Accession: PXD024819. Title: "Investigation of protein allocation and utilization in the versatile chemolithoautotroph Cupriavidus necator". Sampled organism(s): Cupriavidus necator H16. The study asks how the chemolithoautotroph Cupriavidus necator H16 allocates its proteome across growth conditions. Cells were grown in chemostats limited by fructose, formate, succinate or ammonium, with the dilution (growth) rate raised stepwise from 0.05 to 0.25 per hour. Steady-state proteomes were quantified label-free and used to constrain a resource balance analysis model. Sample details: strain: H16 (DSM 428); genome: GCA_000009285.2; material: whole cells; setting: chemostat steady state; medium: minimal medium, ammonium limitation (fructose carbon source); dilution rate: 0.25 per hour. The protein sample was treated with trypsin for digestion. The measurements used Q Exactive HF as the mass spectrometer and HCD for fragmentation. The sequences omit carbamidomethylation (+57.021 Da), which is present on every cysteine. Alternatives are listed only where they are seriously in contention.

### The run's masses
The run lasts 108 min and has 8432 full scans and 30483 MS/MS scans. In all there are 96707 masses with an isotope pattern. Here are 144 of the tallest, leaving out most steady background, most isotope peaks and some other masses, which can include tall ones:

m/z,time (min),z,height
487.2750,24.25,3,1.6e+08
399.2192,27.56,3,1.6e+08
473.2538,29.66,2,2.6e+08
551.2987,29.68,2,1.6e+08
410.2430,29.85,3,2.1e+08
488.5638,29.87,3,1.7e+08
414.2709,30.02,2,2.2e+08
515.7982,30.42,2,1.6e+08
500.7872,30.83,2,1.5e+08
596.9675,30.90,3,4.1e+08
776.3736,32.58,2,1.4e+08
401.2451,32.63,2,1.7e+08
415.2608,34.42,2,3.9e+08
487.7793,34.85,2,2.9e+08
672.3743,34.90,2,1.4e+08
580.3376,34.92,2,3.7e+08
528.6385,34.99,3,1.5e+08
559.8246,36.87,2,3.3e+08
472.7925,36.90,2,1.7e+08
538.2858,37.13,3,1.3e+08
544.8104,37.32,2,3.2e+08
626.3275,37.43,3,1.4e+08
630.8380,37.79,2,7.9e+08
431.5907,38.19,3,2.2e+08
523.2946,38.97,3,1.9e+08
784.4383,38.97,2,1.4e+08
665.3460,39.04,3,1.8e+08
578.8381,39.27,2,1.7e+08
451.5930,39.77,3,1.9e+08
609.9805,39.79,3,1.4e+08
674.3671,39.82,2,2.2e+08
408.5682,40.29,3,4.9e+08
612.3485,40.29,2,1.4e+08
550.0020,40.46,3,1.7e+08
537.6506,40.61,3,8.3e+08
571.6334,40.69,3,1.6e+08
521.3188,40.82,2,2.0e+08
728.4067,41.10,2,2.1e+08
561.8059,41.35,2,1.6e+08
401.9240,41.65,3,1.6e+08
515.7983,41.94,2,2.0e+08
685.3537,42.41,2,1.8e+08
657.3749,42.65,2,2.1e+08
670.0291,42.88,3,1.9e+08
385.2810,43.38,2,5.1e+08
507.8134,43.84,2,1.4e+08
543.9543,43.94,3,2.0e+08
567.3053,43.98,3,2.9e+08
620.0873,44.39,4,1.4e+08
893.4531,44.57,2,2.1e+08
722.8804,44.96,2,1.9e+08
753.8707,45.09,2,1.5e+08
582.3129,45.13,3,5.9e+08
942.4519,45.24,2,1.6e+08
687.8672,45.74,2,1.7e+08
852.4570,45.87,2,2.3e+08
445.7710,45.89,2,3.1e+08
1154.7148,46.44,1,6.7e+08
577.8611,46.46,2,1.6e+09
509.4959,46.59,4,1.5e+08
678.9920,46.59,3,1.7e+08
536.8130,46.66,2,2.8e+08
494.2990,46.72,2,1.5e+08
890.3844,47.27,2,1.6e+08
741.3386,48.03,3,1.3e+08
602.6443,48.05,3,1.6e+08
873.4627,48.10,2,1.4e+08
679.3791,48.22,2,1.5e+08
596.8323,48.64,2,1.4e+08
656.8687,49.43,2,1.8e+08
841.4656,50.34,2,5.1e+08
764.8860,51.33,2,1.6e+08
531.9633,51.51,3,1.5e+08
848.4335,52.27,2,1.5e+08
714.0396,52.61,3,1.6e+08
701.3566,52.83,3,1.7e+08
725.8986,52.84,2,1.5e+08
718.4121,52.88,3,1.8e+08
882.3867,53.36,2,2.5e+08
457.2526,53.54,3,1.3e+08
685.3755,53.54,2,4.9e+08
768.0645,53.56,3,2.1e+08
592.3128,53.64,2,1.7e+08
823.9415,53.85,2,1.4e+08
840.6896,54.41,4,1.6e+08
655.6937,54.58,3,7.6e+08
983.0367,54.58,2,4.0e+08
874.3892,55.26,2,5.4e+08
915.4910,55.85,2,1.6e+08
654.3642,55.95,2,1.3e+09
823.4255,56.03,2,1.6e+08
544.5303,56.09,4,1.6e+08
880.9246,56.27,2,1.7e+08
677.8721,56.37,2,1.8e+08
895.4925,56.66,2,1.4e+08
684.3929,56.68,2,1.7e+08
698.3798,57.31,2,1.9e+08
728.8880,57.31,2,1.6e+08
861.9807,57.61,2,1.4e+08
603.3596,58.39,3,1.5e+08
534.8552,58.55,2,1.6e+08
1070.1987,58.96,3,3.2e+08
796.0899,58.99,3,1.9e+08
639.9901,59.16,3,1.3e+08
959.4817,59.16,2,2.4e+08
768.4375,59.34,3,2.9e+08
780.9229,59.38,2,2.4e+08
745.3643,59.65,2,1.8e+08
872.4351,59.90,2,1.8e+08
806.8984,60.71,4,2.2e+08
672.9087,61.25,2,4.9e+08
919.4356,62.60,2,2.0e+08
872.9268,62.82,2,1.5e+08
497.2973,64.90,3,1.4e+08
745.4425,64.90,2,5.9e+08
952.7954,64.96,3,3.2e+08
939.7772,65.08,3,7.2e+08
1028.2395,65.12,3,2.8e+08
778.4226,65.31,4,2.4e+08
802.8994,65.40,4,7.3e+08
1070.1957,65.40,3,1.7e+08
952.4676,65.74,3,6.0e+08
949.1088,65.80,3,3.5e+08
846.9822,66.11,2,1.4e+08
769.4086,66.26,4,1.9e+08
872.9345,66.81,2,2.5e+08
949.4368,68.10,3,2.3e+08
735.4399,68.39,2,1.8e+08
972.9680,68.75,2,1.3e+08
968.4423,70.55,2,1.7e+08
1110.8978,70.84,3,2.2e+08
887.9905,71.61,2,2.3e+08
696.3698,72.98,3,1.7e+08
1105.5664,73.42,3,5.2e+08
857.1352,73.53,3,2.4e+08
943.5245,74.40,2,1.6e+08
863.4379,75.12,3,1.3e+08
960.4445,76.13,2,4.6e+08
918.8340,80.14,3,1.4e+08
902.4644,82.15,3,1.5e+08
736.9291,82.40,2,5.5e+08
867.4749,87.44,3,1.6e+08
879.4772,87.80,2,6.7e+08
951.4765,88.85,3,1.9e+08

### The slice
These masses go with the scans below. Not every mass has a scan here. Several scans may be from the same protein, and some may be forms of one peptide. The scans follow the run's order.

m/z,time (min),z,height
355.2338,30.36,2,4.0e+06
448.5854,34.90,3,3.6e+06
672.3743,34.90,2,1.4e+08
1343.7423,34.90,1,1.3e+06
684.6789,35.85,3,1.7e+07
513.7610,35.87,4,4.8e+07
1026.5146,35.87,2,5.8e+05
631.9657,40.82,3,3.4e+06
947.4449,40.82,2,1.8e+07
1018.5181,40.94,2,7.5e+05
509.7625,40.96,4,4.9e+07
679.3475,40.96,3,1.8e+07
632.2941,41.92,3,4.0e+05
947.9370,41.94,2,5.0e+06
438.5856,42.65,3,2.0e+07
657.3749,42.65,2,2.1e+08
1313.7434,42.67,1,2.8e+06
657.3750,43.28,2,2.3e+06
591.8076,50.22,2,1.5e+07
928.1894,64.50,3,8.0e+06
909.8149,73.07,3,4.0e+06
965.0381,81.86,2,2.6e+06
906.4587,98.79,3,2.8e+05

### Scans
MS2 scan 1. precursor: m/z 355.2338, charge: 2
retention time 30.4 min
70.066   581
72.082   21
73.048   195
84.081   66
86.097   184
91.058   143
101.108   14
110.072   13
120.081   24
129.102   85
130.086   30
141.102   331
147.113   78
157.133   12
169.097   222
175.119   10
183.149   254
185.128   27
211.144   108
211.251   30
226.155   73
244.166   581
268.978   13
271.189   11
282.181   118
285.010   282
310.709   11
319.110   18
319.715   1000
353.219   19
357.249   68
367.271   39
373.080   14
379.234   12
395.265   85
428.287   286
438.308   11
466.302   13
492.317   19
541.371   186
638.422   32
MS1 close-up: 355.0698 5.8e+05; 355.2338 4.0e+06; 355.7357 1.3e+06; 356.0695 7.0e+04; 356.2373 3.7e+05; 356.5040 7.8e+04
Identified fragments:
- 70.066: imm P
- 84.081: imm K-NH3
- 86.097: imm L/I
- 101.108: imm K
- 129.102: y(1)-H2O
- 130.086: y(1)-NH3
- 141.102: a(2)
- 147.113: y(1)
- 157.133: internal IA-CO
- 169.097: b(2)
- 183.149: internal PI-CO
- 185.128: internal IA
- 211.144: internal PI
- 226.155: y(2)-H2O
- 244.166: y(2)
- 271.189: y(5)++
- 282.181: b(3)
- 319.715: y(6)++
- 353.219: b(4)
- 357.249: y(3)
- 395.265: internal PIAL
- 428.287: y(4)
- 438.308: a(5)
- 466.302: b(5)
- 492.317: internal PIALP
- 541.371: y(5)
- 638.422: y(6)
Assignment: APIALPK [99%]
From: Large ribosomal subunit protein uL6 (rplF, Q0K634)

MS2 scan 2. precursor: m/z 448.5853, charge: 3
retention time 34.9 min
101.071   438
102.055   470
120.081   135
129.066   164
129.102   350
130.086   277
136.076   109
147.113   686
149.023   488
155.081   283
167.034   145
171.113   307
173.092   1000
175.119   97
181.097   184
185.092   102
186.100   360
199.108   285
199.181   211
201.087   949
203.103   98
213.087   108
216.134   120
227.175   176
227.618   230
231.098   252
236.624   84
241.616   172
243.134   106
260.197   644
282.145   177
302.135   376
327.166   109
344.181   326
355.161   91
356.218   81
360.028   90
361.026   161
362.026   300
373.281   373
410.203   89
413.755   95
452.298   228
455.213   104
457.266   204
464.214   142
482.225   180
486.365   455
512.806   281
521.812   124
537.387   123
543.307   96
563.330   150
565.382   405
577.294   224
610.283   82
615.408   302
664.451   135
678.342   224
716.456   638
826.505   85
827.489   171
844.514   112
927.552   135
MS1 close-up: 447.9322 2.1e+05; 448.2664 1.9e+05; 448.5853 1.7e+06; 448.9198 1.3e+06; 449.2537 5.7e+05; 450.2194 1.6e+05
Identified fragments:
- 101.071: imm Q
- 102.055: imm E
- 129.102: y(1)-H2O
- 130.086: y(1)-NH3
- 147.113: y(1)
- 171.113: internal TP-CO
- 173.092: a(2)
- 181.097: internal TP-H2O
- 199.108: internal TP
- 199.181: internal II-CO
- 201.087: b(2)
- 203.103: internal ET-CO
- 213.087: internal ET-H2O
- 227.175: internal II
- 231.098: internal ET
- 243.134: internal EI
- 260.197: y(2)
- 302.135: b(3)
- 327.166: internal PTQ
- 344.181: internal TEI
- 356.218: internal EII
- 373.281: y(3)
- 413.755: y(7)-H2O++
- 457.266: internal TEII
- 482.225: b(5)-H2O
- 486.365: y(4)
- 512.806: y(9)-H2O++
- 521.812: y(9)++
- 563.330: y(10)-H2O++
- 610.283: b(6)-H2O
- 615.408: y(5)
- 716.456: y(6)
- 826.505: y(7)-H2O
- 827.489: y(7)-NH3
- 844.514: y(7)
- 927.552: y(8)-H2O
Assignment: AETPTQTEIIIK [99%]
From: Large ribosomal subunit protein uL6 (rplF, Q0K634)

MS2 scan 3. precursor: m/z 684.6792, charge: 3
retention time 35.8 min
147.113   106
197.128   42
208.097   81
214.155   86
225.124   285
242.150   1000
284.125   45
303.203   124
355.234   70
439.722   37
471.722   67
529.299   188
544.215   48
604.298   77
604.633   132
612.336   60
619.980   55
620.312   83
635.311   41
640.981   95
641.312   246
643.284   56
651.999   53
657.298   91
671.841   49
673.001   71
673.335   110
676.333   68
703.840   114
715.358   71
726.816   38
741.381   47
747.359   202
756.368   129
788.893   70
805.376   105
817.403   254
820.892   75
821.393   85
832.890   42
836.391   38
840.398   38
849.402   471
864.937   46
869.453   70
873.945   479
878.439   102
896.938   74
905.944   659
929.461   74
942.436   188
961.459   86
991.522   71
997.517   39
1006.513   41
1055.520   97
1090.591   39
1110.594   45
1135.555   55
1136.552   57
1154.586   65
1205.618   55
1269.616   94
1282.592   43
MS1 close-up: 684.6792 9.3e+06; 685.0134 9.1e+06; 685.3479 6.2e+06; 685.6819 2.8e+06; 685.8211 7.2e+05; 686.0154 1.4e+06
Identified fragments:
- 147.113: y(1)
- 214.155: a(2)
- 225.124: b(2)-NH3
- 242.150: b(2)
- 284.125: internal PEG
- 303.203: y(3)
- 355.234: b(3)
- 439.722: y(8)-CH4SO++
- 471.722: y(8)++
- 529.299: y(5)
- 604.298: y(16)+++
- 604.633: y(16)+++ M+1
- 612.336: y(6)-CH4SO
- 635.311: y(11)++
- 671.841: y(12)-CH4SO++
- 676.333: y(6)
- 703.840: y(12)++
- 715.358: y(13)-CH4SO++
- 741.381: y(7)-CH4SO
- 747.359: y(13)++
- 788.893: y(14)-CH4SO++
- 805.376: y(7)
- 817.403: y(15)-CH4SO++
- 820.892: y(14)++
- 821.393: y(14)++ M+1
- 840.398: y(15)-H2O++
- 849.402: y(15)++
- 873.945: y(16)-CH4SO++
- 878.439: y(8)-CH4SO
- 896.938: y(16)-H2O++
- 905.944: y(16)++
- 942.436: y(8)
- 961.459: y(17)-NH3++
- 991.522: y(9)-CH4SO
- 997.517: b(9)
- 1055.520: y(9)
- 1090.591: y(10)-CH4SO
- 1110.594: b(10)
- 1154.586: y(10)
- 1205.618: y(11)-CH4SO
- 1269.616: y(11)
Assignment: LQLGFSHDVIHEM(ox)PEGVK [99%]
From: Large ribosomal subunit protein uL6 (rplF, Q0K634)

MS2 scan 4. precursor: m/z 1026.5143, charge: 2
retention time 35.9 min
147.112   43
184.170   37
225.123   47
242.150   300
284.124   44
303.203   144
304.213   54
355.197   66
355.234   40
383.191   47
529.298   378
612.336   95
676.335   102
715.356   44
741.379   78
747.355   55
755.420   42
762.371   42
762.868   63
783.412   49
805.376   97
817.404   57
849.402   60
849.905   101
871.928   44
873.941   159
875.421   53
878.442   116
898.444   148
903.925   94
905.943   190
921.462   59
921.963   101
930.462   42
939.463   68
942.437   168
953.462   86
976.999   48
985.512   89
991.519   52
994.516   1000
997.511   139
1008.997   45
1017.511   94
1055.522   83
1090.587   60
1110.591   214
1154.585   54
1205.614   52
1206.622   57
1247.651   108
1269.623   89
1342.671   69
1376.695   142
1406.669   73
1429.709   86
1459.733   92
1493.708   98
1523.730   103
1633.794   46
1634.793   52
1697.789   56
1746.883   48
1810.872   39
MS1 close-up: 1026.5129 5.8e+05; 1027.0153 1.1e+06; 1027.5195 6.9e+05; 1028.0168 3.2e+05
Same neutral mass as scan 3, in a different charge state and at about the same time. Shared peaks include that scan's y(7), y(8), y(9), y(10), y(11), y(13)++, y(15)++ and y(16)++.
Identified fragments:
- 147.112: y(1)
- 225.123: b(2)-NH3
- 242.150: b(2)
- 284.124: internal PEG
- 303.203: y(3)
- 355.234: b(3)
- 383.191: internal PEGV
- 529.298: y(5)
- 612.336: y(6)-CH4SO
- 676.335: y(6)
- 715.356: y(13)-CH4SO++
- 741.379: y(7)-CH4SO
- 747.355: y(13)++
- 755.420: a(7)
- 762.371: b(13)++
- 762.868: b(13)++ M+1
- 783.412: b(7)
- 805.376: y(7)
- 817.404: y(15)-CH4SO++
- 849.402: y(15)++
- 849.905: y(15)++ M+1
- 873.941: y(16)-CH4SO++
- 875.421: b(15)++
- 878.442: y(8)-CH4SO
- 898.444: b(8)
- 903.925: b(16)++
- 905.943: y(16)++
- 942.437: y(8)
- 953.462: b(17)++
- 991.519: y(9)-CH4SO
- 994.516: precursor-CH4SO++
- 997.511: b(9)
- 1017.511: precursor-H2O++
- 1055.522: y(9)
- 1090.587: y(10)-CH4SO
- 1110.591: b(10)
- 1154.585: y(10)
- 1205.614: y(11)-CH4SO
- 1206.622: y(11)-CH4SO M+1
- 1247.651: b(11)
- 1269.623: y(11)
- 1342.671: y(12)-CH4SO
- 1376.695: b(12)
- 1406.669: y(12)
- 1429.709: y(13)-CH4SO
- 1459.733: b(13)-CH4SO
- 1493.708: y(13)
- 1523.730: b(13)
- 1633.794: y(15)-CH4SO
- 1634.793: y(15)-CH4SO M+1
- 1697.789: y(15)
- 1746.883: y(16)-CH4SO
- 1810.872: y(16)
Assignment: LQLGFSHDVIHEM(ox)PEGVK [99%]
From: Large ribosomal subunit protein uL6 (rplF, Q0K634)

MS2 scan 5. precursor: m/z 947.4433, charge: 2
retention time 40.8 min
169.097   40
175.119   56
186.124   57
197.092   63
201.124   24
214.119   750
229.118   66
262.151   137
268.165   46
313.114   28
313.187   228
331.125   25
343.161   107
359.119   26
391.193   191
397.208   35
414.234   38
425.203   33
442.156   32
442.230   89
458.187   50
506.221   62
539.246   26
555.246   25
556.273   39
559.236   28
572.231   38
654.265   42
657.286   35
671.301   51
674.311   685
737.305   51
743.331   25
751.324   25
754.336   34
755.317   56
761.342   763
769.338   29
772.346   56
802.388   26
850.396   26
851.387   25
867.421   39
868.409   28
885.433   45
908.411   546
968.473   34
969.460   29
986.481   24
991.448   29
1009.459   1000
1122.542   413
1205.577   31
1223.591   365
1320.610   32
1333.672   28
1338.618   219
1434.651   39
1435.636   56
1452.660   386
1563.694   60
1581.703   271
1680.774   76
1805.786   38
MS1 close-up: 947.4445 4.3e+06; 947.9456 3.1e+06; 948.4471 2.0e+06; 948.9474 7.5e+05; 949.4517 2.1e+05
Identified fragments:
- 169.097: internal PA
- 175.119: y(1)
- 186.124: a(2)
- 197.092: b(2)-NH3
- 201.124: internal VE-CO
- 214.119: b(2)
- 229.118: internal VE
- 262.151: y(2)
- 313.114: internal NDT-H2O
- 313.187: b(3)
- 331.125: internal NDT
- 343.161: internal NVE
- 359.119: internal END
- 391.193: y(3)
- 414.234: a(4)
- 425.203: b(4)-NH3
- 442.230: b(4)
- 458.187: internal VEND
- 506.221: y(4)
- 539.246: b(5)-NH3
- 556.273: b(5)
- 657.286: y(6)-NH3
- 671.301: b(6)
- 674.311: y(6)
- 743.331: y(7)-H2O
- 754.336: b(7)-H2O
- 755.317: b(7)-NH3
- 761.342: y(7)
- 772.346: b(7)
- 867.421: b(8)-H2O
- 868.409: b(8)-NH3
- 885.433: b(8)
- 908.411: y(8)
- 968.473: b(9)-H2O
- 969.460: b(9)-NH3
- 986.481: b(9)
- 991.448: y(9)-H2O
- 1009.459: y(9)
- 1122.542: y(10)
- 1205.577: y(11)-H2O
- 1223.591: y(11)
- 1320.610: y(12)-H2O
- 1338.618: y(12)
- 1434.651: y(13)-H2O
- 1435.636: y(13)-NH3
- 1452.660: y(13)
- 1563.694: y(14)-H2O
- 1581.703: y(14)
- 1680.774: y(15)
Assignment: VNVENDTLTFSPADESR [99%]
From: Large ribosomal subunit protein uL6 (rplF, Q0K634)

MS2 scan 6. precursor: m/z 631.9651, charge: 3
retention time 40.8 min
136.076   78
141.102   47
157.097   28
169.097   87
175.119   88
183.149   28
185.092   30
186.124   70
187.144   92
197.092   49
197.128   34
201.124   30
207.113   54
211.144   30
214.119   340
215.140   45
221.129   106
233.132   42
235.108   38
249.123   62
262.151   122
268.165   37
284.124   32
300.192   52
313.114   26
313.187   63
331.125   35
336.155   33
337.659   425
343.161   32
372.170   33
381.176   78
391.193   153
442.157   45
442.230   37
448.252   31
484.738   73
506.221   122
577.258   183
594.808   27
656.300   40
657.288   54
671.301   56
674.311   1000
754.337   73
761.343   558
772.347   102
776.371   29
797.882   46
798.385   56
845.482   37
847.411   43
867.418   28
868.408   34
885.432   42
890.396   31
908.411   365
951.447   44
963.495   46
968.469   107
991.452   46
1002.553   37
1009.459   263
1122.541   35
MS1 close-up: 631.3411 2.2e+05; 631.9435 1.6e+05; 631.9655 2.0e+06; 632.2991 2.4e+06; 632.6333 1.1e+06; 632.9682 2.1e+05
Same neutral mass as scan 5, at another charge and at about the same time. The peaks in common include scan 5's y(2), y(3), y(4), y(6), y(7), y(8), y(9) and y(10).
Identified fragments:
- 141.102: internal PA-CO
- 157.097: internal SP-CO
- 169.097: internal PA
- 175.119: y(1)
- 185.092: internal SP
- 186.124: a(2)
- 187.144: internal TL-CO
- 197.092: b(2)-NH3
- 197.128: internal TL-H2O
- 207.113: internal FS-CO
- 214.119: b(2)
- 215.140: internal TL
- 221.129: internal TF-CO
- 235.108: internal FS
- 249.123: internal TF
- 262.151: y(2)
- 284.124: internal PAD
- 313.114: internal NDT-H2O
- 313.187: b(3)
- 331.125: internal NDT
- 336.155: internal TFS
- 337.659: y(6)++
- 343.161: internal NVE
- 372.170: y(7)-H2O++
- 381.176: y(7)++
- 391.193: y(3)
- 442.230: b(4)
- 506.221: y(4)
- 577.258: y(5)
- 656.300: y(6)-H2O
- 657.288: y(6)-NH3
- 671.301: b(6)
- 674.311: y(6)
- 754.337: b(7)-H2O
- 761.343: y(7)
- 772.347: b(7)
- 867.418: b(8)-H2O
- 868.408: b(8)-NH3
- 885.432: b(8)
- 890.396: y(8)-H2O
- 908.411: y(8)
- 968.469: b(9)-H2O
- 991.452: y(9)-H2O
- 1009.459: y(9)
- 1122.541: y(10)
Assignment: VNVENDTLTFSPADESR [99%]
From: Large ribosomal subunit protein uL6 (rplF, Q0K634)

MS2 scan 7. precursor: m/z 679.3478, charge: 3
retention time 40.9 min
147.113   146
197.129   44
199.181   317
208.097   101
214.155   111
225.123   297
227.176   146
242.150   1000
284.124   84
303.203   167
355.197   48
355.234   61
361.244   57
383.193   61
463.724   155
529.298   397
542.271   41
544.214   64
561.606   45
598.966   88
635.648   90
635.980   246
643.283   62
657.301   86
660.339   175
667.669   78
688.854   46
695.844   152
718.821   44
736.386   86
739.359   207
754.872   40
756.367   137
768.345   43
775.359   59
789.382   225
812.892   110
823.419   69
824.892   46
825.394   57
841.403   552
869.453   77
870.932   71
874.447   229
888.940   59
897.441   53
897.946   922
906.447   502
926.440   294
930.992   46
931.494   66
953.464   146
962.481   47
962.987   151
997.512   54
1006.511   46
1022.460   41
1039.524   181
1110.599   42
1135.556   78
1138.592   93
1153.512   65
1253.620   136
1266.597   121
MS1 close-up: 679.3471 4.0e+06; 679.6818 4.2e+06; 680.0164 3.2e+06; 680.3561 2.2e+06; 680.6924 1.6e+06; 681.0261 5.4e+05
Relative to scan 4, this peptide measures about 15.99 Da lighter. The peaks in common include that scan's b(2), b(3), b(9), b(10), y(1), y(3) and y(5). Moved by the same mass: that scan's y(6) to 660.339, y(7) to 789.382, y(8) to 926.440, y(9) to 1039.524, y(10) to 1138.592.
Identified fragments:
- 147.113: y(1)
- 214.155: a(2)
- 225.123: b(2)-NH3
- 242.150: b(2)
- 284.124: internal PEG
- 303.203: y(3)
- 355.234: b(3)
- 383.193: internal PEGV
- 463.724: y(8)++
- 529.298: y(5)
- 598.966: y(16)+++
- 660.339: y(6)
- 688.854: b(12)++
- 695.844: y(12)++
- 739.359: y(13)++
- 789.382: y(7)
- 812.892: y(14)++
- 841.403: y(15)++
- 888.940: y(16)-H2O++
- 897.946: y(16)++
- 926.440: y(8)
- 953.464: y(17)-NH3++
- 997.512: b(9)
- 1039.524: y(9)
- 1110.599: b(10)
- 1138.592: y(10)
- 1253.620: y(11)
Assignment: LQLGFSHDVIHEMPEGVK [99%]
From: Large ribosomal subunit protein uL6 (rplF, Q0K634)

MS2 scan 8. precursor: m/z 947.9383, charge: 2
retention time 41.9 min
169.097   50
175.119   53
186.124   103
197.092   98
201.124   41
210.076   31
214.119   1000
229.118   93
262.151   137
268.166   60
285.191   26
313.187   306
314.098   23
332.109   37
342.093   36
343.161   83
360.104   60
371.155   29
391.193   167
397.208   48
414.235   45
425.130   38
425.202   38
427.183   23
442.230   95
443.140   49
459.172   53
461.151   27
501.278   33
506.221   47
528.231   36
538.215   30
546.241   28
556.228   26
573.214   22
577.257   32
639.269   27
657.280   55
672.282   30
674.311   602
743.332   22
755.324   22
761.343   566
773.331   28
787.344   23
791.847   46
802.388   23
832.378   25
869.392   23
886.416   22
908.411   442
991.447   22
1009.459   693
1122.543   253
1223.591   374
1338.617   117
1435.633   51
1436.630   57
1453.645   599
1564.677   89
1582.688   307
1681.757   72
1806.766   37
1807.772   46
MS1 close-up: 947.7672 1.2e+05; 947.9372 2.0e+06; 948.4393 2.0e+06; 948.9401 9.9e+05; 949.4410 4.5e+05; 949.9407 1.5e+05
Compared with scan 6, the neutral mass is about 0.99 Da heavier. Shared peaks include scan 6's y(3), y(4), y(5), y(6), y(7), y(8), y(9) and y(10). Shifted by that mass: scan 6's b(6) to 672.282, b(7) to 773.331, b(8) to 886.416.
Identified fragments:
- 169.097: internal PA
- 175.119: y(1)
- 186.124: a(2)
- 197.092: b(2)-NH3
- 201.124: internal VE-CO
- 214.119: b(2)
- 229.118: internal VE
- 262.151: y(2)
- 285.191: a(3)
- 313.187: b(3)
- 314.098: internal N(deam)DT-H2O
- 332.109: internal N(deam)DT
- 342.093: internal EN(deam)D-H2O
- 343.161: internal NVE
- 360.104: internal EN(deam)D
- 371.155: internal SPAD
- 391.193: y(3)
- 414.235: a(4)
- 425.202: b(4)-NH3
- 442.230: b(4)
- 459.172: internal VEN(deam)D
- 461.151: internal EN(deam)DT
- 506.221: y(4)
- 577.257: y(5)
- 657.280: y(6)-NH3
- 672.282: b(6)
- 674.311: y(6)
- 743.332: y(7)-H2O
- 755.324: b(7)-H2O
- 761.343: y(7)
- 773.331: b(7)
- 791.847: y(14)++
- 832.378: y(15)-H2O++
- 869.392: b(8)-NH3
- 886.416: b(8)
- 908.411: y(8)
- 991.447: y(9)-H2O
- 1009.459: y(9)
- 1122.543: y(10)
- 1223.591: y(11)
- 1338.617: y(12)
- 1435.633: y(13)-H2O
- 1436.630: y(13)-NH3
- 1453.645: y(13)
- 1564.677: y(14)-H2O
- 1582.688: y(14)
- 1681.757: y(15)
Assignment: VNVEN(deam)DTLTFSPADESR [99%]
From: Large ribosomal subunit protein uL6 (rplF, Q0K634)

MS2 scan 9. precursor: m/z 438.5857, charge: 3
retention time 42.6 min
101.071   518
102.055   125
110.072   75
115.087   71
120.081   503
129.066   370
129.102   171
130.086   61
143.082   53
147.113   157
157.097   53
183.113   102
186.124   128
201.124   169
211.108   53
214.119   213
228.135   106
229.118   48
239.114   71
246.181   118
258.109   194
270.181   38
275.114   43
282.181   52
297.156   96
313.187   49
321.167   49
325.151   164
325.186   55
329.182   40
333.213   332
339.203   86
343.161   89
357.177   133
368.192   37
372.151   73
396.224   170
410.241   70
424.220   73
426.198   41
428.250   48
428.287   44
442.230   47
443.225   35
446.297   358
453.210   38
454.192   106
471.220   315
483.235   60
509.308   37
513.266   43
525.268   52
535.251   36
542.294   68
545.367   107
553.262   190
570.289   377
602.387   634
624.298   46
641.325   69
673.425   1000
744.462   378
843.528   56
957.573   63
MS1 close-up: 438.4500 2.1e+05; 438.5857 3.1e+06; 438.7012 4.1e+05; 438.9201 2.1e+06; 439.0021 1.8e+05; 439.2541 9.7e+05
Identified fragments:
- 101.071: a(2)
- 102.055: imm E
- 115.087: internal AA-CO
- 129.066: b(2)
- 129.102: y(1)-H2O
- 130.086: y(1)-NH3
- 143.082: internal AA
- 147.113: y(1)
- 157.097: internal GV
- 183.113: internal LS-H2O
- 186.124: internal VN-CO
- 201.124: internal LS
- 211.108: internal EV-H2O
- 214.119: internal VN
- 228.135: internal AGV
- 229.118: internal EV
- 246.181: y(2)
- 258.109: b(3)
- 270.181: internal GVL
- 313.187: internal VNV
- 325.151: internal EVN-H2O
- 329.182: a(4)
- 333.213: y(3)
- 343.161: internal EVN
- 357.177: b(4)
- 428.287: y(4)-H2O
- 442.230: internal EVNV
- 443.225: a(5)
- 446.297: y(4)
- 453.210: b(5)-H2O
- 454.192: b(5)-NH3
- 471.220: b(5)
- 542.294: a(6)
- 545.367: y(5)
- 553.262: b(6)-NH3
- 570.289: b(6)
- 602.387: y(6)
- 624.298: b(7)-NH3
- 641.325: b(7)
- 673.425: y(7)
- 744.462: y(8)
- 843.528: y(9)
- 957.573: y(10)
Assignment: GAEVNVAAGVLSVK [99%]
From: Large ribosomal subunit protein uL6 (rplF, Q0K634)

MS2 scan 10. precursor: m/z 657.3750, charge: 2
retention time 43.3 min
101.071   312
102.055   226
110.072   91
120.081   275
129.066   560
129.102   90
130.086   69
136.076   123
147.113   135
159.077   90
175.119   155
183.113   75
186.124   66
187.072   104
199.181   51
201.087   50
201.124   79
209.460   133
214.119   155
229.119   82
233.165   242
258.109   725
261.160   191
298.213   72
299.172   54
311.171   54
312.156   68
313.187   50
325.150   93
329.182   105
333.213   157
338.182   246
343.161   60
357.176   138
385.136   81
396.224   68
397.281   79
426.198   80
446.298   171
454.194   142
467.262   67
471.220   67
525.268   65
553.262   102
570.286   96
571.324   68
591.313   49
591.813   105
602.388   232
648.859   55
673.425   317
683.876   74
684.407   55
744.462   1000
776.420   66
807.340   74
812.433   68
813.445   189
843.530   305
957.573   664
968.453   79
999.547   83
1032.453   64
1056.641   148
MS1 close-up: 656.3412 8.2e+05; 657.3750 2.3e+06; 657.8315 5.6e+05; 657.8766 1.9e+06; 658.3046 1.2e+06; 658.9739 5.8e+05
The same neutral mass as scan 9, in a different charge state. Shared peaks include scan 9's y(1), y(3), y(4), y(6), y(7), y(8), y(9) and y(10).
Identified fragments:
- 101.071: a(2)
- 102.055: imm E
- 129.066: b(2)
- 129.102: y(1)-H2O
- 130.086: y(1)-NH3
- 147.113: y(1)
- 183.113: internal LS-H2O
- 186.124: internal VN-CO
- 201.087: internal AE
- 201.124: internal LS
- 214.119: internal VN
- 229.119: internal EV
- 258.109: b(3)
- 299.172: internal VAAG
- 313.187: internal VNV
- 325.150: internal EVN-H2O
- 329.182: a(4)
- 333.213: y(3)
- 343.161: internal EVN
- 357.176: b(4)
- 446.298: y(4)
- 454.194: b(5)-NH3
- 471.220: b(5)
- 553.262: b(6)-NH3
- 570.286: b(6)
- 602.388: y(6)
- 648.859: precursor-NH3++
- 673.425: y(7)
- 744.462: y(8)
- 843.530: y(9)
- 957.573: y(10)
- 1056.641: y(11)
Assignment: GAEVNVAAGVLSVK [99%]
From: Large ribosomal subunit protein uL6 (rplF, Q0K634)

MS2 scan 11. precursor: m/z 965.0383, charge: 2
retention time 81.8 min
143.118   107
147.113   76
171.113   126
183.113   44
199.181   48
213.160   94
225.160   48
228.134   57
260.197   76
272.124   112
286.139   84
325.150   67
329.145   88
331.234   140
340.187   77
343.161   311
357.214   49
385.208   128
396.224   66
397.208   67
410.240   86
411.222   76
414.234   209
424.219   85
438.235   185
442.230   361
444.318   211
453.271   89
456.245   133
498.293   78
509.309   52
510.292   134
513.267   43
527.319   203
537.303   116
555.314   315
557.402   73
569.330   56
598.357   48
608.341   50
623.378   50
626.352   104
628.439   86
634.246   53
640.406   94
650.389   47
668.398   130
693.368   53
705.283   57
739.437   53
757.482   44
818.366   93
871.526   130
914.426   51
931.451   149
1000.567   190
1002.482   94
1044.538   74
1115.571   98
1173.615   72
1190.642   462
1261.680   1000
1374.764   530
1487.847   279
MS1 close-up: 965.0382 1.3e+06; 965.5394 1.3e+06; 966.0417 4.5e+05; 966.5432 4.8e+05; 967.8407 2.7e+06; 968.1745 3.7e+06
Identified fragments:
- 143.118: a(2)
- 171.113: b(2)
- 228.134: b(3)
- 272.124: internal GVD
- 329.145: internal QEA
- 343.161: internal AGVD
- 385.208: internal GVDL
- 414.234: a(5)
- 424.219: b(5)-H2O
- 442.230: b(5)
- 527.319: a(6)
- 537.303: b(6)-H2O
- 555.314: b(6)
- 1374.764: y(11)
- 1487.847: y(12)
Assignment: VAGVDLFDRLLQEAARR [50%]; other [50%]
From: Glycosyltransferase (BJN34_33060, A0A1U9V190), if the peptide is right

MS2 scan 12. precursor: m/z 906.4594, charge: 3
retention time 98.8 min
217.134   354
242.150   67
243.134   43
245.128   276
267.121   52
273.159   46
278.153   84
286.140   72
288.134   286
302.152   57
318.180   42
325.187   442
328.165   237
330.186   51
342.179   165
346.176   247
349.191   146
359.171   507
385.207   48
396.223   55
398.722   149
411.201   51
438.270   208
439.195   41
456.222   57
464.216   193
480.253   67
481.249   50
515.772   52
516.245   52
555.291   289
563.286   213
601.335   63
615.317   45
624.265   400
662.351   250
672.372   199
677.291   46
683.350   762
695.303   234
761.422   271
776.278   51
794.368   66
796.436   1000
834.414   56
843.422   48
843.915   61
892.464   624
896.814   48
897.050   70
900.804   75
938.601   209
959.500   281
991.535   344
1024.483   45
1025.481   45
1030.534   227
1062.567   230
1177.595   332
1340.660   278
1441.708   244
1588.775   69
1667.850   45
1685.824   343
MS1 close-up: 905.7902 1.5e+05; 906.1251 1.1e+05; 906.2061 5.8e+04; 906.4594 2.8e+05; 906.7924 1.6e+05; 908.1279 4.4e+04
Identified fragments: no assignments
Assignment: not identified

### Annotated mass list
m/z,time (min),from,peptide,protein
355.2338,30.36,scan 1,APIALPK,rplF
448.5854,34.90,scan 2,AETPTQTEIIIK,rplF
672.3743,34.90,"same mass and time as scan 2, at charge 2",AETPTQTEIIIK,rplF
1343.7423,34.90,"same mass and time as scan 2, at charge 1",AETPTQTEIIIK,rplF
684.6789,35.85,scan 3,LQLGFSHDVIHEM(ox)PEGVK,rplF
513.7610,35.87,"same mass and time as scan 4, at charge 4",LQLGFSHDVIHEM(ox)PEGVK,rplF
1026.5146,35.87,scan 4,LQLGFSHDVIHEM(ox)PEGVK,rplF
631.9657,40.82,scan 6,VNVENDTLTFSPADESR,rplF
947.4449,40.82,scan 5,VNVENDTLTFSPADESR,rplF
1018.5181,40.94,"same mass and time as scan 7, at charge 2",LQLGFSHDVIHEMPEGVK,rplF
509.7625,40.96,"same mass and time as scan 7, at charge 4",LQLGFSHDVIHEMPEGVK,rplF
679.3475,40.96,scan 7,LQLGFSHDVIHEMPEGVK,rplF
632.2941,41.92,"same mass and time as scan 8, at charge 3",VNVEN(deam)DTLTFSPADESR,rplF
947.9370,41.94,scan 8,VNVEN(deam)DTLTFSPADESR,rplF
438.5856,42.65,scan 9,GAEVNVAAGVLSVK,rplF
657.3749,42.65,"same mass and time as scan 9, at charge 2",GAEVNVAAGVLSVK,rplF
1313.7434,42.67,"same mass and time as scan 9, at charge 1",GAEVNVAAGVLSVK,rplF
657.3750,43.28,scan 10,GAEVNVAAGVLSVK,rplF
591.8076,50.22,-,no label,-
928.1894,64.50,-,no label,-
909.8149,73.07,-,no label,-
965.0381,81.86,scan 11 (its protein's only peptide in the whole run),VAGVDLFDRLLQEAARR (uncertain),"Glycosyltransferase (A0A1U9V190), if the peptide is right (rests on one peptide)"
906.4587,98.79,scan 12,no label,-

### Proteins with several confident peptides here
- Scans 1, 2, 3, 4, 5, 6, 7, 8, 9 and 10: 5 peptides of Large ribosomal subunit protein uL6 (rplF, Q0K634). These scans cover residues 7-27, 43-59 and 105-134 of its 177 residues.